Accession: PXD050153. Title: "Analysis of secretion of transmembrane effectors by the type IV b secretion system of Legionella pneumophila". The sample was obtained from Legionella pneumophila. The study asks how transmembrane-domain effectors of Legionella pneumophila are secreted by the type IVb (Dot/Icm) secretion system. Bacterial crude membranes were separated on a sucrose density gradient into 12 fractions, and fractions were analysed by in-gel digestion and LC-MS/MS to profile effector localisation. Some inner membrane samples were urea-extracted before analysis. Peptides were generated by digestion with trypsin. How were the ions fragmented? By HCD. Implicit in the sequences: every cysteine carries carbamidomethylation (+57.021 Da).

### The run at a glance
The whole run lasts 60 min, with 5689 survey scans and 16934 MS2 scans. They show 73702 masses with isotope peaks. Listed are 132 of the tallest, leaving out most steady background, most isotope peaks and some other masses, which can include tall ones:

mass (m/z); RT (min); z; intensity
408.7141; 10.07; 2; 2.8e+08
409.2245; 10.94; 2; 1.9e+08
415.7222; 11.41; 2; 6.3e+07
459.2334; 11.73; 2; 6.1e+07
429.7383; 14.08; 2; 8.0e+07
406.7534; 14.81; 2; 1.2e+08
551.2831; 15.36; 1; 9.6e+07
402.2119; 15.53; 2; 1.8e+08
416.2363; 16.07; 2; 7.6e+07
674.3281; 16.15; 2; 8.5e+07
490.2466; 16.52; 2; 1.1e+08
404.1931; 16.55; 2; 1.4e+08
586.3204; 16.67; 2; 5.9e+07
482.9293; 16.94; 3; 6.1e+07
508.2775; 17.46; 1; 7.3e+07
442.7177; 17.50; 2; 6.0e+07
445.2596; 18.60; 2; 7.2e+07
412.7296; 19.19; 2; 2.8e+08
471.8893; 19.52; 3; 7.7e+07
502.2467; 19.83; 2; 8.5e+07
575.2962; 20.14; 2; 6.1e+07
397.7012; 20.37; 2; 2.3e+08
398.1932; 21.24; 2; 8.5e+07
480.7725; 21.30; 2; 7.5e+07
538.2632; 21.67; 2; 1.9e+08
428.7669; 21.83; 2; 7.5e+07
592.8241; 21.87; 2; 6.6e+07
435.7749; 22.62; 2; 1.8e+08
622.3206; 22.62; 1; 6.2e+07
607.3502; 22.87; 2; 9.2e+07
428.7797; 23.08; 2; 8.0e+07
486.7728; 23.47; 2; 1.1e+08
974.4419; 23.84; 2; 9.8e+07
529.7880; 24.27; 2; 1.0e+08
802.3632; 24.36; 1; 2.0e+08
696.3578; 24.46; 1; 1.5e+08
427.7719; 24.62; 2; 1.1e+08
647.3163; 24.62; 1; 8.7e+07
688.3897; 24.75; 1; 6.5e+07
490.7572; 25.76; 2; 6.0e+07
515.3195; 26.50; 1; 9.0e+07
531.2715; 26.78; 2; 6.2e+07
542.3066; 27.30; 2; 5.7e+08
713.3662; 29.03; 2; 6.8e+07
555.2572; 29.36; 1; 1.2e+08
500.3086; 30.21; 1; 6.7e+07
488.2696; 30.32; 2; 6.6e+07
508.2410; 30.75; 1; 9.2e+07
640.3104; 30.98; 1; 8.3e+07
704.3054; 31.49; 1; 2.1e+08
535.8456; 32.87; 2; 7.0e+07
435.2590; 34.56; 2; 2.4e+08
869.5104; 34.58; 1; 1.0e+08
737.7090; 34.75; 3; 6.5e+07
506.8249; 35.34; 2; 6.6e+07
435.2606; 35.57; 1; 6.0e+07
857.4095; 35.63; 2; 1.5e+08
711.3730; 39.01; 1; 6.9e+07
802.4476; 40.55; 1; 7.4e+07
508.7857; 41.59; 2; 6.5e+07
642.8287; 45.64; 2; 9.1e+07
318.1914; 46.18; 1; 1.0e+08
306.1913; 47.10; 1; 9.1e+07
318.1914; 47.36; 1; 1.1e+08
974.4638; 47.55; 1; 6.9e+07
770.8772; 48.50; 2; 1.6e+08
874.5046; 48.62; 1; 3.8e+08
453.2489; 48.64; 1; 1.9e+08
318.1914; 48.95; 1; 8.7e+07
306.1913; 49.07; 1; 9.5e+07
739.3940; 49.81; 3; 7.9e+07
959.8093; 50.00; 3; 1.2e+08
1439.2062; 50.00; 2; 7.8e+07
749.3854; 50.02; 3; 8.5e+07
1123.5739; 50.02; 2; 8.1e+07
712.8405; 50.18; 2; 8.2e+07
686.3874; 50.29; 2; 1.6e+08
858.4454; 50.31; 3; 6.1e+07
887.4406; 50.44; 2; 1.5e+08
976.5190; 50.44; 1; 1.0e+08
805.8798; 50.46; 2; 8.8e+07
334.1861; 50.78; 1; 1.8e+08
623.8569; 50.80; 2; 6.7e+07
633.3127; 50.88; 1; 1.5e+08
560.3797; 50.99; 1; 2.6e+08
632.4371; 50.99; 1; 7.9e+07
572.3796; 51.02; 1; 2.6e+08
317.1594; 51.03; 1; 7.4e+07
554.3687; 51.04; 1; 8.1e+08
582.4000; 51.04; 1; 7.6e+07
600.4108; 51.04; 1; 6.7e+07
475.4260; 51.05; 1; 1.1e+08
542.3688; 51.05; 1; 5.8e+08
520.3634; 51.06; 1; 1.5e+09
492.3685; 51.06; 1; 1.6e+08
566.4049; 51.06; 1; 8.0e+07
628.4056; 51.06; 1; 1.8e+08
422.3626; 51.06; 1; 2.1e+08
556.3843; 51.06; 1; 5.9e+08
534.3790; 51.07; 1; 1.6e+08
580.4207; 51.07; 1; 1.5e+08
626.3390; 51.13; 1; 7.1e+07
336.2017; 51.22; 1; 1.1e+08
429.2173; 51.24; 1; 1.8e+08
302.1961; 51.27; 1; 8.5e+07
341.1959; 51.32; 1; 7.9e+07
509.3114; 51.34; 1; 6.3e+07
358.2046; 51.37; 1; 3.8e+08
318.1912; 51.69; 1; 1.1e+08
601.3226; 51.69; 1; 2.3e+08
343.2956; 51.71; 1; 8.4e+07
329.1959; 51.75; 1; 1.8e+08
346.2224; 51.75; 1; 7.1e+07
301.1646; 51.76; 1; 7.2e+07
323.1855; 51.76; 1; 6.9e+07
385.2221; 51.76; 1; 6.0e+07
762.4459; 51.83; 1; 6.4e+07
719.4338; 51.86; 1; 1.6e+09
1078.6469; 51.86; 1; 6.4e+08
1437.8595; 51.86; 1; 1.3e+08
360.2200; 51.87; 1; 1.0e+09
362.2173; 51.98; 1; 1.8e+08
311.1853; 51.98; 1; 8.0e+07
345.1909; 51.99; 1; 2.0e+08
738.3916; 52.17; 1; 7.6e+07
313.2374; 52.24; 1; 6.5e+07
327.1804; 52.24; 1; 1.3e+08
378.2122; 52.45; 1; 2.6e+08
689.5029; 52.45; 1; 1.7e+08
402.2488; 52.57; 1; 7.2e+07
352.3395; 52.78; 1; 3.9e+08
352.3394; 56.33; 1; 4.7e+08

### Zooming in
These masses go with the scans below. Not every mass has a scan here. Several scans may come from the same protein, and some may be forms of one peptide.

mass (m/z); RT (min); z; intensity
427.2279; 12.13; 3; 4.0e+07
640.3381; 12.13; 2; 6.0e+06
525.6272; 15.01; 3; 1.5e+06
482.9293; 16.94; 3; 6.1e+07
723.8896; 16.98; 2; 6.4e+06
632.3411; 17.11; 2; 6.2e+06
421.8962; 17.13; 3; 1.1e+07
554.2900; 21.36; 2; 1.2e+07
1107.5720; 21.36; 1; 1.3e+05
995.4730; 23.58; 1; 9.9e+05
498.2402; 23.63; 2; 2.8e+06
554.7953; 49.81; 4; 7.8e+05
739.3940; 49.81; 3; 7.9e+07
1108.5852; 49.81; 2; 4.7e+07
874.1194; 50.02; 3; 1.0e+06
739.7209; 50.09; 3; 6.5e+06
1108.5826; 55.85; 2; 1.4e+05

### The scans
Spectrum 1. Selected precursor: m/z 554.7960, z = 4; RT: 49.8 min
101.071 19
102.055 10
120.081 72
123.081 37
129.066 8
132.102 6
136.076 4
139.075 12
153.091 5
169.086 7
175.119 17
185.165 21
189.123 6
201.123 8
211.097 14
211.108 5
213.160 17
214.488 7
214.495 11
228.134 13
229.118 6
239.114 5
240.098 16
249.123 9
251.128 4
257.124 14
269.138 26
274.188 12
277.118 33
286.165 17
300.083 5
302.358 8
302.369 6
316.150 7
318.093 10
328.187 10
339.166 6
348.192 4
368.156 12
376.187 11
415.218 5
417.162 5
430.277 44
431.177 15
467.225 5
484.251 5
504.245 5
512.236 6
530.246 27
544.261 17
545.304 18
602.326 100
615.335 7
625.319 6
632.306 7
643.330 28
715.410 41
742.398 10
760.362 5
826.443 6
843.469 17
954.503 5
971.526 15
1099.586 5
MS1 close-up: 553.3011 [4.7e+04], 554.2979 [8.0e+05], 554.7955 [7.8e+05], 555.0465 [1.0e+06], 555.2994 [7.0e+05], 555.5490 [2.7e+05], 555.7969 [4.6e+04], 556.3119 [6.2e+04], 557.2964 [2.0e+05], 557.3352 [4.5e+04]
Putative IDs:
- LVDSDLVFEVQQQLGDGVVR [near certain, 99%]
Protein: ATP synthase subunit beta (atpD, Q5ZRA1)
Explained peaks:
101.071: Q immonium
102.055: E immonium
120.081: F immonium
175.119: y_1
185.165: a_2
201.123: internal DL-CO
213.160: b_2
228.134: internal VQ
229.118: internal DL
249.123: internal FE-CO
257.124: internal QQ
274.188: y_2
277.118: internal FE
300.083: internal DSD-H2O
316.150: internal SDL
318.093: internal DSD
328.187: b_3
376.187: internal VFE
415.218: b_4
417.162: internal VDSD
430.277: y_4
431.177: internal DSDL
484.251: internal VQQQ
504.245: internal FEVQ
512.236: b_5-H2O
530.246: b_5
545.304: y_5
602.326: y_6
615.335: a_6
625.319: b_6-H2O
643.330: b_6
715.410: y_7
742.398: b_7
826.443: y_8-NH3
843.469: y_8
954.503: y_9-NH3
971.526: y_9
1099.586: y_10

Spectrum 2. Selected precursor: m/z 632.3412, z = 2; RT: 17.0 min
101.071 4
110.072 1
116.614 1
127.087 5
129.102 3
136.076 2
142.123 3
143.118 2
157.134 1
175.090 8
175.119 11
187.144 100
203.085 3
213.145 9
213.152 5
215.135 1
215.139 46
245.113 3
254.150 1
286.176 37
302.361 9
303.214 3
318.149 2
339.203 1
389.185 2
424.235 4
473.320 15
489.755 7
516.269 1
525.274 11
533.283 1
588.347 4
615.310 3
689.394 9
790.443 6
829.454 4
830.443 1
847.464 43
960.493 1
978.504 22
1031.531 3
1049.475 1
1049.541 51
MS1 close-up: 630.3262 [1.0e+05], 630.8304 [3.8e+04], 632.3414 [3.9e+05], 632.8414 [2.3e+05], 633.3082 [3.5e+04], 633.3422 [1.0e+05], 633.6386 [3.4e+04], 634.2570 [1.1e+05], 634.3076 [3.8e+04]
Putative IDs:
- TIAMGTTDGLKR [near certain, 99%]
Protein: ATP synthase subunit beta (atpD, Q5ZRA1)
Explained peaks:
175.090: internal AM-CO
175.119: y_1
187.144: a_2
203.085: internal AM
215.139: b_2
286.176: b_3
303.214: y_2
424.235: y_8^2
473.320: y_4
489.755: y_9^2
516.269: y_10-H2O^2
525.274: y_10^2
588.347: y_5
689.394: y_6
790.443: y_7
829.454: y_8-H2O
830.443: y_8-NH3
847.464: y_8
960.493: y_9-H2O
978.504: y_9
1031.531: y_10-H2O
1049.541: y_10

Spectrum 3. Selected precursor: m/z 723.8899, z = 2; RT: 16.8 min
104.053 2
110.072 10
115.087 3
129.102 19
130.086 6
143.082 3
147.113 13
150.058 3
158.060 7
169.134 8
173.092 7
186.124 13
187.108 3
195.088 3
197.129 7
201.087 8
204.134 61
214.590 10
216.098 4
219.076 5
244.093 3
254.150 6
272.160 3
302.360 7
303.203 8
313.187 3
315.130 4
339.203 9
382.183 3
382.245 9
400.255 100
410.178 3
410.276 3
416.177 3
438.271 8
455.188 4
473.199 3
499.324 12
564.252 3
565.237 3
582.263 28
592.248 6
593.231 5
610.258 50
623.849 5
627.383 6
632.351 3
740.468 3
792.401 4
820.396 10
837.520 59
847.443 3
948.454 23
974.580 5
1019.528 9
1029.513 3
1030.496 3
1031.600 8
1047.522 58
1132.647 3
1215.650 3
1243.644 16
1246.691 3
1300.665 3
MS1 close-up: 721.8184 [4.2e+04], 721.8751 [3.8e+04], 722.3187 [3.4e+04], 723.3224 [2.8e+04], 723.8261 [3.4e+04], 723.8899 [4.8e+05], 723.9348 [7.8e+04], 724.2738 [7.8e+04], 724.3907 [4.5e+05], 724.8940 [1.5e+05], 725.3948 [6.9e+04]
Putative IDs:
- AENTGHPIQVPVGK [near certain, 99%]
Protein: ATP synthase subunit beta (atpD, Q5ZRA1)
Explained peaks:
110.072: H immonium
129.102: y_1-H2O
130.086: y_1-NH3
147.113: y_1
169.134: internal VP-CO
173.092: a_2
186.124: y_2-H2O
187.108: y_2-NH3
195.088: internal GH
197.129: internal VP
201.087: b_2
204.134: y_2
216.098: internal NT
244.093: internal EN
254.150: internal PVG
303.203: y_3
315.130: b_3
339.203: internal PIQ
382.245: y_4-H2O
400.255: y_4
410.178: internal NTGH
416.177: b_4
438.271: internal PIQV
455.188: b_5-H2O
473.199: b_5
499.324: y_5
582.263: a_6
592.248: b_6-H2O
593.231: b_6-NH3
610.258: b_6
623.849: y_12^2
627.383: y_6
740.468: y_7
792.401: a_8
820.396: b_8
837.520: y_8
948.454: b_9
974.580: y_9
1019.528: a_10
1029.513: b_10-H2O
1030.496: b_10-NH3
1031.600: y_10
1047.522: b_10
1132.647: y_11
1215.650: a_12
1243.644: b_12
1246.691: y_12
1300.665: b_13

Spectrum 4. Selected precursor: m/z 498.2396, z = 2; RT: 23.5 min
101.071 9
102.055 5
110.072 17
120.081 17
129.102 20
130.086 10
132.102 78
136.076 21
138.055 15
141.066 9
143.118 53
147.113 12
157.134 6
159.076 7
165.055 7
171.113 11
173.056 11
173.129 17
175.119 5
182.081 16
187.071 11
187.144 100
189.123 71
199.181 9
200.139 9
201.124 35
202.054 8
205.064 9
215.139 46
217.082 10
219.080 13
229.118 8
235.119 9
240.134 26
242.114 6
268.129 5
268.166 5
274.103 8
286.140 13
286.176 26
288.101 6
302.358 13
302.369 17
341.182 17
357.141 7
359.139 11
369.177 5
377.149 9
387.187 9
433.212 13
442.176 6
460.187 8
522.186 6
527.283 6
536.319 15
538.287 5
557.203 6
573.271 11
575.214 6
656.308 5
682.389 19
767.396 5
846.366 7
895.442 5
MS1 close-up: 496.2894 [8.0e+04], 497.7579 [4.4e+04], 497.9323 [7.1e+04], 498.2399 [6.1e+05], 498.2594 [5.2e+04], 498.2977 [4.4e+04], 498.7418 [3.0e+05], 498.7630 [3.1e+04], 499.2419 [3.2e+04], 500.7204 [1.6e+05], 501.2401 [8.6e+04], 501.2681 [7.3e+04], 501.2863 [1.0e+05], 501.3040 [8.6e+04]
Putative IDs:
- TIAM[Oxidation]GTTDGL [near certain, 99%]
Protein: ATP synthase subunit beta (atpD, Q5ZRA1)
Explained peaks:
132.102: y_1
171.113: y_2-H2O
187.144: a_2
189.123: y_2
215.139: b_2
268.166: b_3-H2O
274.103: internal TDG
286.140: y_3-H2O
286.176: b_3
377.149: internal AM[Oxidation]GT
387.187: y_4-H2O
433.212: b_4
527.283: b_6-CH4SO
573.271: b_6-H2O
846.366: b_9-H2O

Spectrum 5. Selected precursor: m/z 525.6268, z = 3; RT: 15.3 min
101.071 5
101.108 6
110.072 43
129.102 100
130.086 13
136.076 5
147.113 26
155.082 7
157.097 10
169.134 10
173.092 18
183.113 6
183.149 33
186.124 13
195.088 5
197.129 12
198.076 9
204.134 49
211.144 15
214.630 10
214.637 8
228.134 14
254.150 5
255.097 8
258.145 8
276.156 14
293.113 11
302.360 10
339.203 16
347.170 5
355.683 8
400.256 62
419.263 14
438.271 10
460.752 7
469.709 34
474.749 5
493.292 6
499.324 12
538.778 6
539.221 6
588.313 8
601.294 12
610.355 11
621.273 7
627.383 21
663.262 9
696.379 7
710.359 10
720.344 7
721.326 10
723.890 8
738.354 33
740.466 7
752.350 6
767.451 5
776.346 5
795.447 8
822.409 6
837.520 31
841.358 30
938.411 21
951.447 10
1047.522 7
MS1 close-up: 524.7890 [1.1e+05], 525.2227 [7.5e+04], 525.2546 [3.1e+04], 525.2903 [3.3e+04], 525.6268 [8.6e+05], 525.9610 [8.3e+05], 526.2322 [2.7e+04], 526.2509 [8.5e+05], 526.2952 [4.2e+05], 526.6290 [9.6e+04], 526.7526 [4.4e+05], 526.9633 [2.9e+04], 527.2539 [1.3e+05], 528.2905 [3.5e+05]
Relative to scan 3, the neutral mass is about 128.09 Da heavier. The peaks in common include scan 3's y_1, y_2, y_4, y_5, y_6, y_7 and y_8. Shifted by that mass: that scan's b_5 to 601.294 (b_6 here), b_6 to 738.354 (b_7 here).
Putative IDs:
- KAENTGHPIQVPVGK [near certain, 99%]
Protein: ATP synthase subunit beta (atpD, Q5ZRA1)
Explained peaks:
101.071: Q immonium
101.108: a_1
110.072: H immonium
129.102: y_1-H2O
130.086: y_1-NH3
147.113: y_1
157.097: internal VG
169.134: internal VP-CO
183.113: b_2-NH3
183.149: internal PI-CO
186.124: y_2-H2O
195.088: internal GH
197.129: internal VP
204.134: y_2
211.144: internal PI
228.134: internal QV
254.150: internal PVG
339.203: internal PIQ
400.256: y_4
419.263: y_8^2
438.271: internal PIQV
474.749: b_9^2
499.324: y_5
538.778: b_10^2
588.313: b_11^2
601.294: b_6
610.355: y_6-NH3
627.383: y_6
710.359: a_7
720.344: b_7-H2O
721.326: b_7-NH3
723.890: y_14^2
738.354: b_7
740.466: y_7
837.520: y_8

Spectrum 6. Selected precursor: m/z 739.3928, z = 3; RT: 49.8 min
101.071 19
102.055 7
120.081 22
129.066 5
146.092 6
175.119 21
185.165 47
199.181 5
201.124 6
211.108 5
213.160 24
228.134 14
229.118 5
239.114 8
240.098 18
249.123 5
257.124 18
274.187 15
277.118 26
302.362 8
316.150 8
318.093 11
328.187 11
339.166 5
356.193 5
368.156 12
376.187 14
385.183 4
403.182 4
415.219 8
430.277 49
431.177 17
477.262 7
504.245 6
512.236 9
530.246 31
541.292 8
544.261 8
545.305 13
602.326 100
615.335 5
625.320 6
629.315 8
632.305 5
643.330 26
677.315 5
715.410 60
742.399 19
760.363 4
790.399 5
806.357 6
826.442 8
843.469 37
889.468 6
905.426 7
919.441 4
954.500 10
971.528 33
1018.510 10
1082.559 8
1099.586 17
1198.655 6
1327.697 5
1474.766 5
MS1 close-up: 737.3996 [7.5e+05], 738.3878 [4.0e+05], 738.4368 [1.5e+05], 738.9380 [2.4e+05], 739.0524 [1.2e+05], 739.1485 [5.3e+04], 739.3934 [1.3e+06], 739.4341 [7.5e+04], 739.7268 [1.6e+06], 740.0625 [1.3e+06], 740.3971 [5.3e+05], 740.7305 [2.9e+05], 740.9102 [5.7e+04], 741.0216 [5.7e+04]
Same neutral mass as scan 1, in a different charge state and at about the same time. Shared peaks include that scan's y_2, y_4, y_5, y_6, y_7, y_8, y_9 and y_10.
Putative IDs:
- LVDSDLVFEVQQQLGDGVVR [near certain, 99%]
Protein: ATP synthase subunit beta (atpD, Q5ZRA1)
Explained peaks:
101.071: Q immonium
102.055: E immonium
120.081: F immonium
175.119: y_1
185.165: a_2
201.124: internal DL-CO
213.160: b_2
228.134: internal VQ
229.118: internal DL
249.123: internal FE-CO
257.124: internal QQ
274.187: y_2
277.118: internal FE
316.150: internal SDL
318.093: internal DSD
328.187: b_3
356.193: internal VQQ
376.187: internal VFE
385.183: internal QQQ
415.219: b_4
430.277: y_4
431.177: internal DSDL
477.262: y_9-H2O^2
504.245: internal FEVQ
512.236: b_5-H2O
530.246: b_5
541.292: y_10-H2O^2
545.305: y_5
602.326: y_6
615.335: a_6
625.320: b_6-H2O
643.330: b_6
715.410: y_7
742.399: b_7
826.442: y_8-NH3
843.469: y_8
889.468: b_8
954.500: y_9-NH3
971.528: y_9
1018.510: b_9
1082.559: y_10-NH3
1099.586: y_10
1198.655: y_11
1327.697: y_12
1474.766: y_13

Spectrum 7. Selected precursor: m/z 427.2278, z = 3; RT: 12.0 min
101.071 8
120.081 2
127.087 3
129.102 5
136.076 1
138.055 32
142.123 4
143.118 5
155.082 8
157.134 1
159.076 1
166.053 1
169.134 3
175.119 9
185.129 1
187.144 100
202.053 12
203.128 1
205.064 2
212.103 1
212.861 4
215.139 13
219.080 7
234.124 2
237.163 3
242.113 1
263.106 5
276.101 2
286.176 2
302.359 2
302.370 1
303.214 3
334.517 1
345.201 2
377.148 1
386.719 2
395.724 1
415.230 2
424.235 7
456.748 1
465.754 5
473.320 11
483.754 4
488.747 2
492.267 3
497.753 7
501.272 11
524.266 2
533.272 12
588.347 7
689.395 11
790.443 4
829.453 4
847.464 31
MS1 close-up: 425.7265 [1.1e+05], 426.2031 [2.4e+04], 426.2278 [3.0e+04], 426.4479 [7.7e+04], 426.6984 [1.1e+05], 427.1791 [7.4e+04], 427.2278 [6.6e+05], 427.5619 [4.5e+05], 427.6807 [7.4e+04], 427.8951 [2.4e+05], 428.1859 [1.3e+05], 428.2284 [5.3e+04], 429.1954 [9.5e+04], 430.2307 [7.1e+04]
Compared with scan 2, this peptide measures about 15.99 Da heavier. Shared peaks include scan 2's y_1, y_2, y_4, y_5, y_6, y_7, y_8 and y_8^2. Shifted by that mass, divided by the ion's charge: that scan's y_9^2 to 497.753, y_10^2 to 533.272.
Putative IDs:
- TIAM[Oxidation]GTTDGLKR [near certain, 99%]
Protein: ATP synthase subunit beta (atpD, Q5ZRA1)
Explained peaks:
157.134: internal IA-CO
159.076: internal GT
175.119: y_1
185.129: internal IA
187.144: a_2
205.064: internal M[Oxidation]G
215.139: b_2
219.080: internal AM[Oxidation]
237.163: y_4^2
276.101: internal AM[Oxidation]G
286.176: b_3
303.214: y_2
345.201: y_6^2
377.148: internal AM[Oxidation]GT
386.719: y_7-H2O^2
395.724: y_7^2
415.230: y_8-H2O^2
424.235: y_8^2
465.754: y_9-CH4SO^2
473.320: y_4
488.747: y_9-H2O^2
497.753: y_9^2
501.272: y_10-CH4SO^2
524.266: y_10-H2O^2
533.272: y_10^2
588.347: y_5
689.395: y_6
790.443: y_7
829.453: y_8-H2O
847.464: y_8

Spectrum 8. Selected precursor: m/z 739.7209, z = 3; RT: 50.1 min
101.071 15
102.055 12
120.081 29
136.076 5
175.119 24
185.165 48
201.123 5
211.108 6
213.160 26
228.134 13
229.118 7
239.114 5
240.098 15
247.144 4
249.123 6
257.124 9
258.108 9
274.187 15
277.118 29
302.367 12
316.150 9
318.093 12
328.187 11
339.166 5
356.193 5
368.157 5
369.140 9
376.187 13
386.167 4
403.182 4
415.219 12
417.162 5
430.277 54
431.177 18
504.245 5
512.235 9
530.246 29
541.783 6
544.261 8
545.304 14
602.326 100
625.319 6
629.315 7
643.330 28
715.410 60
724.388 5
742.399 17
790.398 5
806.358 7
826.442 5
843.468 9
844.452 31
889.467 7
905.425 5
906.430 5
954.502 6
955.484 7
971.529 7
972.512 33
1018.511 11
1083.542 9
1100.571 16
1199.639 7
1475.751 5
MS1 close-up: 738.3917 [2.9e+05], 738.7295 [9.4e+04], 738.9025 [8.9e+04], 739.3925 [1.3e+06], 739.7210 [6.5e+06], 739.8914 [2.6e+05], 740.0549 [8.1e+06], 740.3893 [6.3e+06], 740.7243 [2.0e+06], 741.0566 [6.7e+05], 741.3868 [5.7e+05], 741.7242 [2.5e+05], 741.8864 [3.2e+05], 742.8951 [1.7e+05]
Compared with scan 6, the neutral mass is about 0.98 Da heavier. Recurring here: scan 6's b_8, b_9, y_1, y_2, y_4, y_5, y_6 and y_7. Shifted by that mass: that scan's y_8 to 844.452, y_9 to 972.512, y_10 to 1100.571, y_11 to 1199.639, y_13 to 1475.751.
Putative IDs:
- LVDSDLVFEVQQQ[Deamidated]LGDGVVR [likely, 70%]
- LVDSDLVFEVQQ[Deamidated]QLGDGVVR [long shot, 25%]
These differ only in where the modification sits.
Protein: ATP synthase subunit beta (atpD, Q5ZRA1)
Explained peaks (first sequence):
101.071: Q immonium
102.055: E immonium
120.081: F immonium
175.119: y_1
185.165: a_2
201.123: internal DL-CO
213.160: b_2
228.134: internal VQ
229.118: internal DL
247.144: internal VF
249.123: internal FE-CO
257.124: internal QQ
258.108: internal QQ[Deamidated]
274.187: y_2
277.118: internal FE
316.150: internal SDL
318.093: internal DSD
328.187: b_3
356.193: internal VQQ
376.187: internal VFE
386.167: internal QQQ[Deamidated]
415.219: b_4
417.162: internal VDSD
430.277: y_4
431.177: internal DSDL
504.245: internal FEVQ
512.235: b_5-H2O
530.246: b_5
541.783: y_10-H2O^2
545.304: y_5
602.326: y_6
625.319: b_6-H2O
643.330: b_6
715.410: y_7
724.388: b_7-H2O
742.399: b_7
826.442: y_8-H2O
844.452: y_8
889.467: b_8
954.502: y_9-H2O
955.484: y_9-NH3
972.512: y_9
1018.511: b_9
1083.542: y_10-NH3
1100.571: y_10
1199.639: y_11
1475.751: y_13

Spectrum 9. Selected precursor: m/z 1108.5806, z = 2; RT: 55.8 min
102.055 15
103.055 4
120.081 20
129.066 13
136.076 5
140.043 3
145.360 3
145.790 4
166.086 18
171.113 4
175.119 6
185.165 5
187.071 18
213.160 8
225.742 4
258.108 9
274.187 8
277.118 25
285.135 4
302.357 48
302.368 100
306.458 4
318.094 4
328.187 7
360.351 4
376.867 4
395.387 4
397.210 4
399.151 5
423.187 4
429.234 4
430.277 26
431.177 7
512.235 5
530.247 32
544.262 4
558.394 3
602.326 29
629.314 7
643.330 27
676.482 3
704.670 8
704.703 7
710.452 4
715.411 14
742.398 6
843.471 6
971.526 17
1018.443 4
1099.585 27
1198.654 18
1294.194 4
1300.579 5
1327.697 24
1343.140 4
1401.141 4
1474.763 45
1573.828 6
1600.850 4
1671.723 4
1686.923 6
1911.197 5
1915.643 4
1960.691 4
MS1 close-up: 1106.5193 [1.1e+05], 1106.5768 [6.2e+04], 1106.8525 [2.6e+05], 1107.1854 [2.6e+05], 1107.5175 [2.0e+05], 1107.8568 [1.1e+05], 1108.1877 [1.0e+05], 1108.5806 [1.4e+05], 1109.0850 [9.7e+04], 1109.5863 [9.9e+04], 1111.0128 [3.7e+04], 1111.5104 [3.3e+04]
Same neutral mass as scan 1, in a different charge state, but 6 min later. Recurring here: scan 1's y_1, y_2, y_4, y_6, y_7, y_8, y_9 and y_10.
Putative IDs:
- LVDSDLVFEVQQQLGDGVVR [near certain, 99%]
Protein: ATP synthase subunit beta (atpD, Q5ZRA1)
Explained peaks:
102.055: E immonium
120.081: F immonium
171.113: internal LG
175.119: y_1
185.165: a_2
213.160: b_2
274.187: y_2
277.118: internal FE
318.094: internal DSD
328.187: b_3
397.210: b_4-H2O
430.277: y_4
431.177: internal DSDL
512.235: b_5-H2O
530.247: b_5
602.326: y_6
643.330: b_6
715.411: y_7
742.398: b_7
843.471: y_8
971.526: y_9
1099.585: y_10
1198.654: y_11
1327.697: y_12
1474.763: y_13
1573.828: y_14
1686.923: y_15

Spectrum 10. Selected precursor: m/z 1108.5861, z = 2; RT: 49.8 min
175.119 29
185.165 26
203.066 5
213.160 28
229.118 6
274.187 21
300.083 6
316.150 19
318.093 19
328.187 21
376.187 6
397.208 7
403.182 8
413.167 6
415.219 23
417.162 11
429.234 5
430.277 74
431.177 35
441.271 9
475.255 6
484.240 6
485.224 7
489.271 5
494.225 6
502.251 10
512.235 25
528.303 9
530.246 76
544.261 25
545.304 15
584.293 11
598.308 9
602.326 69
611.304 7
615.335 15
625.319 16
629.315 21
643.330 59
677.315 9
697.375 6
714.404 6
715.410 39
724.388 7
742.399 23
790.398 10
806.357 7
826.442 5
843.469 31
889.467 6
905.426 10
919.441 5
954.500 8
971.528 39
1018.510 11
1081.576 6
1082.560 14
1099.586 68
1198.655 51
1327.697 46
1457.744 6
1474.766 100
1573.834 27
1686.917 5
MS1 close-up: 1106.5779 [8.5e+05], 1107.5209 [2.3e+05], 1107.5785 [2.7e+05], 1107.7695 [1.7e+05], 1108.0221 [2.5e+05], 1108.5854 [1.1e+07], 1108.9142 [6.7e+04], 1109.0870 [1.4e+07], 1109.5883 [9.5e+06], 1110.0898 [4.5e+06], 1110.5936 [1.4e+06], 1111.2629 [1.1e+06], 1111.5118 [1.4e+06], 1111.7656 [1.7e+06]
Same neutral mass as scan 6, at another charge and at about the same time. The peaks in common include scan 6's y_6, y_7, y_8, y_9, y_10, y_11, y_12 and y_13.
Putative IDs:
- LVDSDLVFEVQQQLGDGVVR [near certain, 99%]
Protein: ATP synthase subunit beta (atpD, Q5ZRA1)
Explained peaks:
175.119: y_1
185.165: a_2
203.066: internal DS
213.160: b_2
229.118: internal DL
274.187: y_2
300.083: internal DSD-H2O
316.150: internal SDL
318.093: internal DSD
328.187: b_3
376.187: internal VFE
397.208: b_4-H2O
415.219: b_4
417.162: internal VDSD
430.277: y_4
431.177: internal DSDL
475.255: internal DLVF
489.271: internal LVFE
502.251: a_5
512.235: b_5-H2O
530.246: b_5
545.304: y_5
602.326: y_6
615.335: a_6
625.319: b_6-H2O
643.330: b_6
714.404: a_7
715.410: y_7
724.388: b_7-H2O
742.399: b_7
826.442: y_8-NH3
843.469: y_8
889.467: b_8
954.500: y_9-NH3
971.528: y_9
1018.510: b_9
1081.576: y_10-H2O
1082.560: y_10-NH3
1099.586: y_10
1198.655: y_11
1327.697: y_12
1457.744: y_13-NH3
1474.766: y_13
1573.834: y_14
1686.917: y_15

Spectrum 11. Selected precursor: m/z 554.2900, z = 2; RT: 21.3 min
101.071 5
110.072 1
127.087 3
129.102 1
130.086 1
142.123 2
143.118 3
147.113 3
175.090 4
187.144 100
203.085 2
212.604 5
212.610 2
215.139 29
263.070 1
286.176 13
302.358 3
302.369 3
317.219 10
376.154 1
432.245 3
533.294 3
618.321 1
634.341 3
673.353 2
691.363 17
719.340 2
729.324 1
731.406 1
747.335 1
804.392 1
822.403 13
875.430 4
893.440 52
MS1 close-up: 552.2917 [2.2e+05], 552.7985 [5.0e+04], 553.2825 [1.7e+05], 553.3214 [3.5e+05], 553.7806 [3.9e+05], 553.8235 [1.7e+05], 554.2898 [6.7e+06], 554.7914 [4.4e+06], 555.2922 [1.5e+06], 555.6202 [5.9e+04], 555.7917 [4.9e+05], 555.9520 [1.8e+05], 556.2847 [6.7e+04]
Compared with scan 2, this peptide measures about 156.10 Da lighter. Recurring here: that scan's b_2 and b_3. Shifted by that mass: that scan's y_2 to 147.113 (y_1 here), y_4 to 317.219 (y_3 here), y_5 to 432.245 (y_4 here), y_6 to 533.294 (y_5 here), y_7 to 634.341 (y_6 here).
Putative IDs:
- TIAMGTTDGLK [near certain, 99%]
Protein: ATP synthase subunit beta (atpD, Q5ZRA1)
Explained peaks:
129.102: y_1-H2O
130.086: y_1-NH3
147.113: y_1
175.090: internal AM-CO
187.144: a_2
203.085: internal AM
215.139: b_2
286.176: b_3
317.219: y_3
432.245: y_4
533.294: y_5
634.341: y_6
673.353: y_7-H2O
691.363: y_7
804.392: y_8-H2O
822.403: y_8
875.430: y_9-H2O
893.440: y_9

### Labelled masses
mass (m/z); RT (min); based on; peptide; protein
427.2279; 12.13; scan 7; TIAM[Oxidation]GTTDGLKR; atpD
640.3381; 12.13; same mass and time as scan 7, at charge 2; TIAM[Oxidation]GTTDGLKR; atpD
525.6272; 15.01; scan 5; KAENTGHPIQVPVGK; atpD
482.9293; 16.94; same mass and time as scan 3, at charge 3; AENTGHPIQVPVGK; atpD
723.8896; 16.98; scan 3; AENTGHPIQVPVGK; atpD
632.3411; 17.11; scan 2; TIAMGTTDGLKR; atpD
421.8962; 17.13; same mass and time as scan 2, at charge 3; TIAMGTTDGLKR; atpD
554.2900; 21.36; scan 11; TIAMGTTDGLK; atpD
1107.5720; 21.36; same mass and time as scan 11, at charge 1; TIAMGTTDGLK; atpD
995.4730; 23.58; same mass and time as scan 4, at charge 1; TIAM[Oxidation]GTTDGL; atpD
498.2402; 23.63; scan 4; TIAM[Oxidation]GTTDGL; atpD
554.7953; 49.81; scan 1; LVDSDLVFEVQQQLGDGVVR; atpD
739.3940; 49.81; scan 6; LVDSDLVFEVQQQLGDGVVR; atpD
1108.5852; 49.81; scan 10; LVDSDLVFEVQQQLGDGVVR; atpD
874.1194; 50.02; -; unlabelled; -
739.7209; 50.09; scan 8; LVDSDLVFEVQQQ[Deamidated]LGDGVVR (site uncertain); atpD
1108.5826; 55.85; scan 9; LVDSDLVFEVQQQLGDGVVR; atpD

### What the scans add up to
- Scans 1, 2, 3, 4, 5, 6, 7, 8, 9, 10 and 11: 6 peptides of ATP synthase subunit beta (atpD, Q5ZRA1). These scans cover residues 32-63 and 66-80 of its 458 residues.